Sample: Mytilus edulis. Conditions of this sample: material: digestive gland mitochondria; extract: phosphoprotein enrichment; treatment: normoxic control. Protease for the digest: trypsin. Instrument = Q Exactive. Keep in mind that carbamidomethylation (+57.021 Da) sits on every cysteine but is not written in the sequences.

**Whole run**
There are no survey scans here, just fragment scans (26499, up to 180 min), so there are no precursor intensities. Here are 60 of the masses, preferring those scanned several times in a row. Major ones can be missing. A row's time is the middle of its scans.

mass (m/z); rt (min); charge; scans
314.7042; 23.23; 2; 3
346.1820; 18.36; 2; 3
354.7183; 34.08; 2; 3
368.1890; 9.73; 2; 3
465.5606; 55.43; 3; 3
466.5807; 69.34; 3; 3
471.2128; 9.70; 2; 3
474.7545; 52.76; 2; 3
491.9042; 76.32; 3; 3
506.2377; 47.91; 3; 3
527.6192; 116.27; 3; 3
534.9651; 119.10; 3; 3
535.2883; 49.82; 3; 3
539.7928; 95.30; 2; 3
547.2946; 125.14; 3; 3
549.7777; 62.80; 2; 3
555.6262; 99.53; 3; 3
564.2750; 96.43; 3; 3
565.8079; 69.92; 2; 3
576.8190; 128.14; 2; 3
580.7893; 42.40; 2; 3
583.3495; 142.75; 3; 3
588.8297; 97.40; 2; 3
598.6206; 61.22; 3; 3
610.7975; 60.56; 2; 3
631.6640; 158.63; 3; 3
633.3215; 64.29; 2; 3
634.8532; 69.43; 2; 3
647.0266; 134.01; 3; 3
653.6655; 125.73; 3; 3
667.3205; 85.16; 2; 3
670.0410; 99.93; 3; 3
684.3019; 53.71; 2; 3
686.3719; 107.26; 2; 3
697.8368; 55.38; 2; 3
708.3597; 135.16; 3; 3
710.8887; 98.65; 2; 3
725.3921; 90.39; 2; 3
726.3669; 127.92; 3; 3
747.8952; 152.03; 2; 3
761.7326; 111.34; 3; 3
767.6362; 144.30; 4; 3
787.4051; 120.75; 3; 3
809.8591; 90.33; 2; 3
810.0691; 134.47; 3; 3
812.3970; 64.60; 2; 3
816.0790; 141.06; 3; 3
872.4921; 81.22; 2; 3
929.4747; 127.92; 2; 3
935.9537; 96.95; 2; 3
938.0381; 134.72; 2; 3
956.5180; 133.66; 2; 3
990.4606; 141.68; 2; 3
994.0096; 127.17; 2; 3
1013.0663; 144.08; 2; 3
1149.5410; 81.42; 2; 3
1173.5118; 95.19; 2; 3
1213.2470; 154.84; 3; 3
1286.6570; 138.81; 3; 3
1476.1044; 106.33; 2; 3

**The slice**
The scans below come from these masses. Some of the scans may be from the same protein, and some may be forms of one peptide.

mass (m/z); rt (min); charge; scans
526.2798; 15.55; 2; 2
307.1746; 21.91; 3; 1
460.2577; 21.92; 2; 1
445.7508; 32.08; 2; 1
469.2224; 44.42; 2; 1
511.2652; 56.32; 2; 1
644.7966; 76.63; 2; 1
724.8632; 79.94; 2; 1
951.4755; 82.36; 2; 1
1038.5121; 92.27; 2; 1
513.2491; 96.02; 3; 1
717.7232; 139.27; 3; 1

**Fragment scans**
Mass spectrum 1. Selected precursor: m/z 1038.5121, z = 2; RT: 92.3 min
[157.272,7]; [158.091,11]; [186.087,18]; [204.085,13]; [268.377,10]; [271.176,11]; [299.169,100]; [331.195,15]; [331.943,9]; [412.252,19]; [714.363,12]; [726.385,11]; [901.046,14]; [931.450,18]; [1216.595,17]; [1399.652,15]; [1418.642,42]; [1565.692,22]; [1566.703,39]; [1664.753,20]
Peak assignments: 331.195 (y_3 +PSK), 931.450 (y_9), 1216.595 (y_12 +GEV), 1418.642 (y_14 +SD), 1565.692 (y_15 +F), 1664.753 (y_16 +V), 186.087 (b_2 +NA), 299.169 (b_3 +I), 412.252 (b_4 +I), 158.091 (a_2), 271.176 (a_3), 1566.703 (y_15+i)
Best match: NAIIVFSDGEVNAGTQEPSK [0.90]

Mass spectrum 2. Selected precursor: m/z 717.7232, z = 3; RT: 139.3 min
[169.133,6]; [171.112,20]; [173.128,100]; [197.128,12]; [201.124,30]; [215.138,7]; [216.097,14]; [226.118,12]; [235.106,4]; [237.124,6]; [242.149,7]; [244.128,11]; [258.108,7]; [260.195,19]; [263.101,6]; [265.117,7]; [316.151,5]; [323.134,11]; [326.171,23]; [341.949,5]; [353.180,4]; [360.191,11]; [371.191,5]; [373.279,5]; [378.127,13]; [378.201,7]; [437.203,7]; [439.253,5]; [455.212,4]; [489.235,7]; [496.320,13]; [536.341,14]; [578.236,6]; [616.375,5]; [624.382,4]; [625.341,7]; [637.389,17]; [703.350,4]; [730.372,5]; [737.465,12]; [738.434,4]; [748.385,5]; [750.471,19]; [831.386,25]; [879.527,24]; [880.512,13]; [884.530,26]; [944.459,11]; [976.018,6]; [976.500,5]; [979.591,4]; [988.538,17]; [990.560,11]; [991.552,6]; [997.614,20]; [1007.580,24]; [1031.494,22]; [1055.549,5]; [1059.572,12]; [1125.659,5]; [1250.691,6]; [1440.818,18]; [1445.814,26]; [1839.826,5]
Peak assignments: 260.195 (y_2 +IK), 373.279 (y_3 +I), 536.341 (y_4 +Y), 637.389 (y_5 +T), 750.471 (y_6 +L), 1007.580 (y_8 +QE), 1445.814 (y_12), 976.018 (y_16²⁺), 201.124 (b_2 +SL), 578.236 (b_5 +FDD), 1031.494 (b_9), 173.128 (a_2), 169.133 (internal PV-CO), 197.128 (internal PV), 215.138 (internal LT), 235.106 (internal FD-CO), 237.124 (internal TY-CO), 242.149 (internal IQ), 244.128 (internal DK), 258.108 (internal QE), 263.101 (internal FD), 265.117 (internal TY), 326.171 (internal PVE), 353.180 (internal EIQ-H2O), 360.191 (internal LTY-H2O), 371.191 (internal EIQ), 378.127 (internal FDD), 378.201 (internal LTY), 439.253 (internal PVEI)
Best match: SLFDDKPVEIQELTYIIK [0.99]
Likely interfering peptide: VAVNTNISDLQIFLQHVIK (3+), giving 171.112 (b_2), 496.320 (y_4), 624.382 (y_5), 737.465 (y_6), 884.530 (y_7), 997.614 (y_8), 1440.818 (y_12)

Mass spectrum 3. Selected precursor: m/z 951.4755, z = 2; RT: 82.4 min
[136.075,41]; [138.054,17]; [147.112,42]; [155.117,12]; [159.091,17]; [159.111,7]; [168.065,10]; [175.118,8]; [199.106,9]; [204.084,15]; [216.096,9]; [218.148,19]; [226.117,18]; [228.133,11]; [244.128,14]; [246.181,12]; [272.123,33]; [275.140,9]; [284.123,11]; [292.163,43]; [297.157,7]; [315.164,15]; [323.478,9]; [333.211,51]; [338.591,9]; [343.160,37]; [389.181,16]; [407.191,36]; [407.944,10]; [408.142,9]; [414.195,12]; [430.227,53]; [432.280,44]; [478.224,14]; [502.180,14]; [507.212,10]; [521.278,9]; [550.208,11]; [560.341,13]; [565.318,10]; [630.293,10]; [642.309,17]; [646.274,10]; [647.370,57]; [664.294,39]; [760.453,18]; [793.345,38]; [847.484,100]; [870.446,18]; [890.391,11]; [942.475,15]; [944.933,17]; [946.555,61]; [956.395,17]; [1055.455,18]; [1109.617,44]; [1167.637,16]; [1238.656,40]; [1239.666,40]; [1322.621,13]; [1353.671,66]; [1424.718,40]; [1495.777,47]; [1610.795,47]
Peak assignments: 147.112 (y_1 +K), 246.181 (y_2 +V), 333.211 (y_3 +S), 432.280 (y_4 +V), 560.341 (y_5 +Q), 647.370 (y_6 +S), 760.453 (y_7 +L), 847.484 (y_8 +S), 946.555 (y_9 +V), 1109.617 (y_10 +Y), 1238.656 (y_11 +E), 1353.671 (y_12 +D), 1424.718 (y_13 +A), 1495.777 (y_14 +A), 1610.795 (y_15 +D), 292.163 (b_2 +YK), 407.191 (b_3 +D), 478.224 (b_4 +A), 664.294 (b_6 +AD), 793.345 (b_7 +E), 956.395 (b_8 +Y), 1055.455 (b_9 +V), 275.140 (b_2-NH3), 389.181 (b_3-H2O), 646.274 (b_6-H2O), 942.475 (prec-H2O²⁺), 216.096 (internal SQ), 228.133 (internal QV), 244.128 (internal KD), 315.164 (internal KDA), 136.075 (immonium Y), 1239.666 (y_11+i)
Best match: YKDAADEYVSLSQVSVK [0.99]

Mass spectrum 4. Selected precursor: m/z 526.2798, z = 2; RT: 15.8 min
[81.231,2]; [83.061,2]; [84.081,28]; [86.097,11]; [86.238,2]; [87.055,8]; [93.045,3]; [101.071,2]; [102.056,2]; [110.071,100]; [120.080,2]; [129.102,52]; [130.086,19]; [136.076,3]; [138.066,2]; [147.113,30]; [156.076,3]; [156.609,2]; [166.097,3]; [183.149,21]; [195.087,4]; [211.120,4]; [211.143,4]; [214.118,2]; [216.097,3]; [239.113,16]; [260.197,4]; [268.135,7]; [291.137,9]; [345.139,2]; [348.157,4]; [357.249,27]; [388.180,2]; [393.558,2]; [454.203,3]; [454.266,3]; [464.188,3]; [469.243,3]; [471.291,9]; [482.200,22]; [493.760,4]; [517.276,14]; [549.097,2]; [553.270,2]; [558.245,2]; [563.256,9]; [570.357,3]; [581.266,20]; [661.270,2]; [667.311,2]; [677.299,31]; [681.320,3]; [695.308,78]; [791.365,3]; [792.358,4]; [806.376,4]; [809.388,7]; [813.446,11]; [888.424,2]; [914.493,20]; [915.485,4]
Peak assignments: 147.113 (y_1 +K), 260.197 (y_2 +I), 357.249 (y_3 +P), 471.291 (y_4 +N), 570.357 (y_5 +V), 813.446 (y_7 +NE), 914.493 (y_8 +T), 239.113 (b_2 +HT), 482.200 (b_4 +NE), 581.266 (b_5 +V), 291.137 (b_5²⁺), 695.308 (b_6 +N), 348.157 (b_6²⁺), 792.358 (b_7 +P), 129.102 (y_1-H2O), 130.086 (y_1-NH3), 454.266 (y_4-NH3), 464.188 (b_4-H2O), 563.256 (b_5-H2O), 677.299 (b_6-H2O), 888.424 (b_8-NH3), 211.120 (a_2), 454.203 (a_4), 553.270 (a_5), 667.311 (a_6), 517.276 (prec-H2O²⁺), 183.149 (internal PI-CO), 211.143 (internal PI), 214.118 (internal VN), 216.097 (internal TN), 345.139 (internal TNE), 84.081 (immonium K-NH3), 86.097 (immonium L/I), 87.055 (immonium N), 102.056 (immonium E), 110.071 (immonium H)
Best match: HTNEVNPIK [0.99]

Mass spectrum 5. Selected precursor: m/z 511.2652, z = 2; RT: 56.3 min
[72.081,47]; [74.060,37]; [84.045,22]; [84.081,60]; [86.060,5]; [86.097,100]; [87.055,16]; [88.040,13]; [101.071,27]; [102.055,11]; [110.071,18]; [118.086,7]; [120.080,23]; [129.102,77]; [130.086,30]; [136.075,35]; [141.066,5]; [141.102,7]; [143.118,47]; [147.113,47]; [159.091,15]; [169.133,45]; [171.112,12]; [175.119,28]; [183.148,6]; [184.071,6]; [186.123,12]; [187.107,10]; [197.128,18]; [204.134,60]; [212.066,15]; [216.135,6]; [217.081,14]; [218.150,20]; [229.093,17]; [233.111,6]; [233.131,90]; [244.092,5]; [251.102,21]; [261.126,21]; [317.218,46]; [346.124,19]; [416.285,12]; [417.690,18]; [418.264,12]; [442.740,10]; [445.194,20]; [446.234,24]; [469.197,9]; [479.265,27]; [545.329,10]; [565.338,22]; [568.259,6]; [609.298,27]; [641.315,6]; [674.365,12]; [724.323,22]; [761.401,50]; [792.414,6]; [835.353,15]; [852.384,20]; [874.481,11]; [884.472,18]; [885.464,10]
Peak assignments: 147.113 (y_1 +K), 204.134 (y_2 +G), 317.218 (y_3 +L), 416.285 (y_4 +V), 545.329 (y_5 +E), 674.365 (y_6 +E), 761.401 (y_7 +S), 874.481 (y_8 +L), 261.126 (b_2 +M[Oxidation]L), 129.102 (y_1-H2O), 130.086 (y_1-NH3), 186.123 (y_2-H2O), 187.107 (y_2-NH3), 197.128 (b_2-CH4SO), 641.315 (b_6-CH4SO), 233.131 (a_2), 479.265 (prec-CH4SO²⁺), 346.124 (internal SEE), 445.194 (internal SEEV), 72.081 (immonium V), 84.045 (immonium E-H2O), 84.081 (immonium K-NH3), 86.097 (immonium L/I), 102.055 (immonium E)
Best match: M[Oxidation]LSEEVLGK [0.99]

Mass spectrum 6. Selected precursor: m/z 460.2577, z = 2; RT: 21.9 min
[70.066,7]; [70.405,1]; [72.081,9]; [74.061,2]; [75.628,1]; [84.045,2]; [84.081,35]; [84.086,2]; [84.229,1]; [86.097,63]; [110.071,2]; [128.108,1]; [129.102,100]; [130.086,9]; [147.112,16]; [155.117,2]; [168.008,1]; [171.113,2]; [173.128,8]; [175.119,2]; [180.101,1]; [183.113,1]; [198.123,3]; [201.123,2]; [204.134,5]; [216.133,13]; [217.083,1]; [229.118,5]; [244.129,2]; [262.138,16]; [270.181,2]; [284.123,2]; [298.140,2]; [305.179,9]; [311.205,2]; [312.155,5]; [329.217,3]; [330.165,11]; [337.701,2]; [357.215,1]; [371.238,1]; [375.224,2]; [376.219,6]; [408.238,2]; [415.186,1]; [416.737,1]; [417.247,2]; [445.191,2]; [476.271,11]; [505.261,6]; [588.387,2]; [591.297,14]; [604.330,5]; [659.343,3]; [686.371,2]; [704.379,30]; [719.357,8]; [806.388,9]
Peak assignments: 147.112 (y_1 +K), 262.138 (y_2 +D), 375.224 (y_3 +L), 476.271 (y_4 +T), 591.297 (y_5 +D), 704.379 (y_6 +L), 416.737 (y_7²⁺ +K), 216.133 (b_2 +SK), 329.217 (b_3 +L), 129.102 (y_1-H2O), 130.086 (y_1-NH3), 244.129 (y_2-H2O), 357.215 (y_3-H2O), 686.371 (y_6-H2O), 198.123 (b_2-H2O), 311.205 (b_3-H2O), 217.083 (internal DT), 229.118 (internal LD), 312.155 (internal LDT-H2O), 330.165 (internal LDT), 445.191 (internal DTLD), 74.061 (immonium T), 84.081 (immonium K-NH3), 86.097 (immonium L/I)
Best match: SKLDTLDK [0.99]
Likely interfering peptide: LSDVEATGK (2+), giving 201.123 (b_2), 204.134 (y_2), 305.179 (y_3), 376.219 (y_4), 505.261 (y_5), 604.330 (y_6), 719.357 (y_7), 806.388 (y_8)

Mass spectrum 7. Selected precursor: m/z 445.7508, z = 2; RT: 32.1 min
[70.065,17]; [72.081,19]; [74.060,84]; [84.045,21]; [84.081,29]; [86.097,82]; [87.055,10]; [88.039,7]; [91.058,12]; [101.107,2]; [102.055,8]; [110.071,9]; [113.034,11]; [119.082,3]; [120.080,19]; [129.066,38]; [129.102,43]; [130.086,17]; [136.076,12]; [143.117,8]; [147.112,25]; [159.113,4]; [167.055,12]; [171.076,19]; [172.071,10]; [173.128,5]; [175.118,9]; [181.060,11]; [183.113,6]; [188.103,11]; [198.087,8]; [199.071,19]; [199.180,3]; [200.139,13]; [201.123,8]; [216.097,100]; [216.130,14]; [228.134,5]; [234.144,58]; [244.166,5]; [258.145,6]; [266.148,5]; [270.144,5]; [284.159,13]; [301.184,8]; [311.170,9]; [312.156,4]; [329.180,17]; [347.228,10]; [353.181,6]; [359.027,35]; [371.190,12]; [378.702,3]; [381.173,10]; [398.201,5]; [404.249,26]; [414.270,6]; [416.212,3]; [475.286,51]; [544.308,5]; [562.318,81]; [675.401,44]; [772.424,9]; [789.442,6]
Peak assignments: 147.112 (y_1 +K), 234.144 (y_2 +S), 347.228 (y_3 +L), 404.249 (y_4 +G), 475.286 (y_5 +A), 562.318 (y_6 +S), 675.401 (y_7 +L), 789.442 (y_8 +N), 216.097 (b_2 +TN), 329.180 (b_3 +L), 416.212 (b_4 +S), 129.102 (y_1-H2O), 130.086 (y_1-NH3), 216.130 (y_2-H2O), 544.308 (y_6-H2O), 772.424 (y_8-NH3), 198.087 (b_2-H2O), 199.071 (b_2-NH3), 311.170 (b_3-H2O), 312.156 (b_3-NH3), 398.201 (b_4-H2O), 74.060 (a_1), 188.103 (a_2), 301.184 (a_3), 129.066 (internal AG), 173.128 (internal LS-CO), 183.113 (internal LS-H2O), 200.139 (internal NL-CO), 201.123 (internal LS), 228.134 (internal NL), 258.145 (internal GLS), 84.081 (immonium K-NH3), 86.097 (immonium L/I), 87.055 (immonium N), 101.107 (immonium K)
Best match: TNLSAGLSK [0.99]

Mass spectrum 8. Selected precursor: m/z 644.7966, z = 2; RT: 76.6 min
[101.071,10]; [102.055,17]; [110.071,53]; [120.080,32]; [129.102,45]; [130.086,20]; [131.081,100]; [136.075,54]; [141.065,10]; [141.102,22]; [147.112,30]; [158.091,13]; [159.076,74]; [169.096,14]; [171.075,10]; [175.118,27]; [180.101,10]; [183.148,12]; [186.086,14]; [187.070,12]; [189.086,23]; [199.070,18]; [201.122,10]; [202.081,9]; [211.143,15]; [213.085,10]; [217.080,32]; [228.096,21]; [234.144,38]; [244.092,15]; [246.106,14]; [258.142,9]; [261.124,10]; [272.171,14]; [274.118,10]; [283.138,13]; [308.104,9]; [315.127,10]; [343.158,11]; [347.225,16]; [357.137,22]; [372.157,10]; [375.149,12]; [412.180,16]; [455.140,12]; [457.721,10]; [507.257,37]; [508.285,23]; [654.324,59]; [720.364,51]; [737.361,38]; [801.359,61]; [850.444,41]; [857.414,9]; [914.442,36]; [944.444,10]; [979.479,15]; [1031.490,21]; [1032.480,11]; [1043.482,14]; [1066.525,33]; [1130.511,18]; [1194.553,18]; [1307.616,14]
Peak assignments: 147.112 (y_1 +K), 234.144 (y_2 +S), 347.225 (y_3 +L), 507.257 (y_4 +C), 654.324 (y_5 +F), 801.359 (y_6 +M[Oxidation]), 914.442 (y_7 +I), 457.721 (y_7²⁺), 1043.482 (y_8 +E), 1130.511 (y_9 +S), 159.076 (b_2 +SA), 246.106 (b_3 +S), 375.149 (b_4 +E), 129.102 (y_1-H2O), 130.086 (y_1-NH3), 737.361 (y_6-CH4SO), 850.444 (y_7-CH4SO), 979.479 (y_8-CH4SO), 1066.525 (y_9-CH4SO), 141.065 (b_2-H2O), 228.096 (b_3-H2O), 357.137 (b_4-H2O), 131.081 (a_2), 189.086 (internal SE-CO), 199.070 (internal SE-H2O), 201.122 (internal LS), 217.080 (internal SE), 261.124 (internal IM[Oxidation]), 274.118 (internal CL), 308.104 (internal FC), 455.140 (internal M[Oxidation]FC), 102.055 (immonium E), 120.080 (immonium F)
Best match: SASEIM[Oxidation]FCLSK [0.99]
Likely interfering peptide: IPANEVLYSSHPDYIGR (3+), giving 175.118 (y_1), 211.143 (b_2), 508.285 (y_4), 720.364 (y_6), 1031.490 (y_9), 1194.553 (y_10)

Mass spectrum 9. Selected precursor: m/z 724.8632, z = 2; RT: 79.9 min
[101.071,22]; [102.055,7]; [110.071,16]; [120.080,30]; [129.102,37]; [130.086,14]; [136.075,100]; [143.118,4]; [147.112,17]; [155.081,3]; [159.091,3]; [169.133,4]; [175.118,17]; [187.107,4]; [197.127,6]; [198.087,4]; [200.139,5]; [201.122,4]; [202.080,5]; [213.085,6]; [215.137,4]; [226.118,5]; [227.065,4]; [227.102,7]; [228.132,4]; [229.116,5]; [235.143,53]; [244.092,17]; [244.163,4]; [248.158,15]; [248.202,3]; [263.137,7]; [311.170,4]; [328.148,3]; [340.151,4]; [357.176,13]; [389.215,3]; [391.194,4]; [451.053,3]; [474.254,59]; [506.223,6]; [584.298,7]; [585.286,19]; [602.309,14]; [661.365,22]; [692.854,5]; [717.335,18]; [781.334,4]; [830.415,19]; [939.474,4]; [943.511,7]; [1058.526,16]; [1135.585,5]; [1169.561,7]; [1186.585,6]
Peak assignments: 147.112 (y_1 +K), 248.158 (y_2 +T), 474.254 (y_4 +PE), 602.309 (y_5 +Q), 717.335 (y_6 +D), 830.415 (y_7 +L), 1058.526 (y_9 +DL), 1186.585 (y_10 +Q), 263.137 (b_2 +YV), 391.194 (b_3 +Q), 506.223 (b_4 +D), 129.102 (y_1-H2O), 130.086 (y_1-NH3), 584.298 (y_5-H2O), 585.286 (y_5-NH3), 1169.561 (y_10-NH3), 235.143 (a_2), 200.139 (internal VQ-CO), 201.122 (internal DL-CO), 226.118 (internal QP), 227.102 (internal PE), 228.132 (internal VQ), 229.116 (internal DL), 244.092 (internal QD), 328.148 (internal PET), 357.176 (internal QDL), 101.071 (immonium Q), 102.055 (immonium E), 136.075 (immonium Y)
Best match: YVQDLLDQPETK [0.99]

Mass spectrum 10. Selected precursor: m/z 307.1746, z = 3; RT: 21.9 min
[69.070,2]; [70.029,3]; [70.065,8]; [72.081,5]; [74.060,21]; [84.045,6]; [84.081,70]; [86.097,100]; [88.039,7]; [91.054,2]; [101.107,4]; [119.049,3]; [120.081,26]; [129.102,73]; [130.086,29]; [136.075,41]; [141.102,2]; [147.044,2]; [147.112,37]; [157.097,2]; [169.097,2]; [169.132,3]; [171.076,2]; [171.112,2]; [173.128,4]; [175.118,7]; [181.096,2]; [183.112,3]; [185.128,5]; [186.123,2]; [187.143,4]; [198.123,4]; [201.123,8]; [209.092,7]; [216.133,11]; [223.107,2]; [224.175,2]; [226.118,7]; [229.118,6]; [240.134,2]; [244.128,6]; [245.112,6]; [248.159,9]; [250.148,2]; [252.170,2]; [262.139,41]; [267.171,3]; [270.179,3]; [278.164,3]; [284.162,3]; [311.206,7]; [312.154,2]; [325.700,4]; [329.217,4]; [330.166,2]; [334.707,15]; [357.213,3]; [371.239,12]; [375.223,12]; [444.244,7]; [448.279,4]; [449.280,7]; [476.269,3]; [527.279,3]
Same neutral mass as scan 6, in a different charge state and at about the same time. The peaks in common include scan 6's b_2, b_3, y_1, y_2, y_3 and y_4.
Peak assignments: 147.112 (y_1 +K), 74.060 (y_1²⁺), 262.139 (y_2 +D), 375.223 (y_3 +L), 476.269 (y_4 +T), 278.164 (y_7³⁺ +KLD), 216.133 (b_2 +SK), 329.217 (b_3 +L), 444.244 (b_4 +D), 129.102 (y_1-H2O), 130.086 (y_1-NH3), 244.128 (y_2-H2O), 245.112 (y_2-NH3), 357.213 (y_3-H2O), 198.123 (b_2-H2O), 311.206 (b_3-H2O), 527.279 (b_5-H2O), 201.123 (internal LD-CO), 229.118 (internal LD), 312.154 (internal LDT-H2O), 330.166 (internal LDT), 84.081 (immonium K-NH3), 86.097 (immonium L/I), 88.039 (immonium D), 101.107 (immonium K)
Best match: SKLDTLDK [0.99]

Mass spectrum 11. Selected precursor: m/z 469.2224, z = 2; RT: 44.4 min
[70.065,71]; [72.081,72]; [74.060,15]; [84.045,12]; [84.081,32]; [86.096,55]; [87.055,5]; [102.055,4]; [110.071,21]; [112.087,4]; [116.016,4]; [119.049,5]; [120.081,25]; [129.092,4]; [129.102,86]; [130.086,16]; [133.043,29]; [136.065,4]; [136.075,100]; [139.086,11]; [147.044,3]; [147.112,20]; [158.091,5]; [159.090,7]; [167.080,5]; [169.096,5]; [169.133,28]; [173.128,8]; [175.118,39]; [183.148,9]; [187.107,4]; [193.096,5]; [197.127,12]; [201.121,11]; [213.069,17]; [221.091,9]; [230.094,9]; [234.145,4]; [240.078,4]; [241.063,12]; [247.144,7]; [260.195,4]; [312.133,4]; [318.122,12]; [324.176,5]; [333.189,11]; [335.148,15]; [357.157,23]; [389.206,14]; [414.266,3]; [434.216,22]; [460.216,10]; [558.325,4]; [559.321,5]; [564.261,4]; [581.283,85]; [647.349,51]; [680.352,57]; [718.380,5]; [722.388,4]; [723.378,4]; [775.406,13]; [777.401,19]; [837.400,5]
Peak assignments: 175.118 (y_1 +R), 335.148 (y_2 +C), 434.216 (y_3 +V), 581.283 (y_4 +F), 680.352 (y_5 +V), 777.401 (y_6 +P), 389.206 (y_6²⁺), 357.157 (b_3 +CPV), 158.091 (y_1-NH3), 318.122 (y_2-NH3), 564.261 (y_4-NH3), 240.078 (b_2-H2O), 133.043 (a_1), 230.094 (a_2), 460.216 (prec-H2O²⁺), 169.133 (internal PV-CO), 197.127 (internal PV), 247.144 (internal VF), 70.065 (immonium P), 72.081 (immonium V), 112.087 (immonium R-NH3), 120.081 (immonium F)
Best match: CPVFVCR [0.99]

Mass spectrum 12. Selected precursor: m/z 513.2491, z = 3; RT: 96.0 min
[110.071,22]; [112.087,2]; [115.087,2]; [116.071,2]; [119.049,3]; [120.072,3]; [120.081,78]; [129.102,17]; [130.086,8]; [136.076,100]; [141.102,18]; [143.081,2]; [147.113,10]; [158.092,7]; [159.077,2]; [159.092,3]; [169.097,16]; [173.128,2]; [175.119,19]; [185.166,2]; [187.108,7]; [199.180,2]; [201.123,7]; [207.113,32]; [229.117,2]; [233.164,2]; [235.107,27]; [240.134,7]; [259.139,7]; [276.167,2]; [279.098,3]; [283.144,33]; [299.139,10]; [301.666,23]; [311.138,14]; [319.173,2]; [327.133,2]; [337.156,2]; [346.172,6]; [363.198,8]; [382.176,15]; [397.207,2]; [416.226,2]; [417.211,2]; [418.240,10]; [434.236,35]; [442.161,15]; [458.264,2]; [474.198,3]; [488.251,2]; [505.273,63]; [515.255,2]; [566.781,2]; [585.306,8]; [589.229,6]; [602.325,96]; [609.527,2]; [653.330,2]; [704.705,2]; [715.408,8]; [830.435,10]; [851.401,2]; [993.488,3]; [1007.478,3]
Peak assignments: 175.119 (y_1 +R), 276.167 (y_2 +T), 363.198 (y_3 +S), 434.236 (y_4 +A), 505.273 (y_5 +A), 602.325 (y_6 +P), 301.666 (y_6²⁺), 715.408 (y_7 +I), 830.435 (y_8 +D), 235.107 (b_2 +AY), 382.176 (b_3 +F), 158.092 (y_1-NH3), 259.139 (y_2-NH3), 346.172 (y_3-NH3), 416.226 (y_4-H2O), 417.211 (y_4-NH3), 488.251 (y_5-NH3), 207.113 (a_2), 115.087 (internal AA-CO), 141.102 (internal PA-CO), 143.081 (internal AA), 159.077 (internal AS), 169.097 (internal PA), 201.123 (internal DI-CO), 229.117 (internal DI), 240.134 (internal PAA), 279.098 (internal YD), 283.144 (internal YF-CO), 299.139 (internal YY-CO), 311.138 (internal YF), 327.133 (internal YY), 397.207 (internal DIPA), 442.161 (internal YYD), 474.198 (internal YFY), 589.229 (internal FYYD), 112.087 (immonium R-NH3), 120.081 (immonium F), 136.076 (immonium Y)
Best match: AYFYYDIPAASTR [0.99]

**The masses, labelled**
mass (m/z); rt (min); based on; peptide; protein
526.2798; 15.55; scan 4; HTNEVNPIK; VWFA domain-containing protein (A0A8S3T3Z8)
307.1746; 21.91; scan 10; SKLDTLDK; VWFA domain-containing protein (A0A8S3T3Z8)
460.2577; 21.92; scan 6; SKLDTLDK; VWFA domain-containing protein (A0A8S3T3Z8)
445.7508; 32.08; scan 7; TNLSAGLSK; VWFA domain-containing protein (A0A8S3T3Z8)
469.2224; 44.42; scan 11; CPVFVCR; UspA domain-containing protein (A0A8S3TPE3)
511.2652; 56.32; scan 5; M[Oxidation]LSEEVLGK; VWFA domain-containing protein (A0A8S3T3Z8)
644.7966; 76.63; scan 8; SASEIM[Oxidation]FCLSK; VWFA domain-containing protein (A0A8S3T3Z8)
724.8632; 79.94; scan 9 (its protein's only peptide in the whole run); YVQDLLDQPETK; Uncharacterized protein (A0A8S3QIM9) (rests on one peptide)
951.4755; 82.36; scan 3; YKDAADEYVSLSQVSVK; VWFA domain-containing protein (A0A8S3T3Z8)
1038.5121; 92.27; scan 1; NAIIVFSDGEVNAGTQEPSK; VWFA domain-containing protein (A0A8S3T3Z8)
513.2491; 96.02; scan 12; AYFYYDIPAASTR; VWFA domain-containing protein (A0A8S3T3Z8)
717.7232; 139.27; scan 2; SLFDDKPVEIQELTYIIK; STX5 (A0A8S3U0V7)

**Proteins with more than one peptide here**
- Scans 1, 3, 4, 5, 6, 7, 8, 10 and 12: 8 peptides of VWFA domain-containing protein (MEDL_41568, A0A8S3T3Z8). These scans cover residues 33-49, 211-219, 293-300, 307-315, 335-354, 388-398, 474-486 and 550-558 of its 717 residues.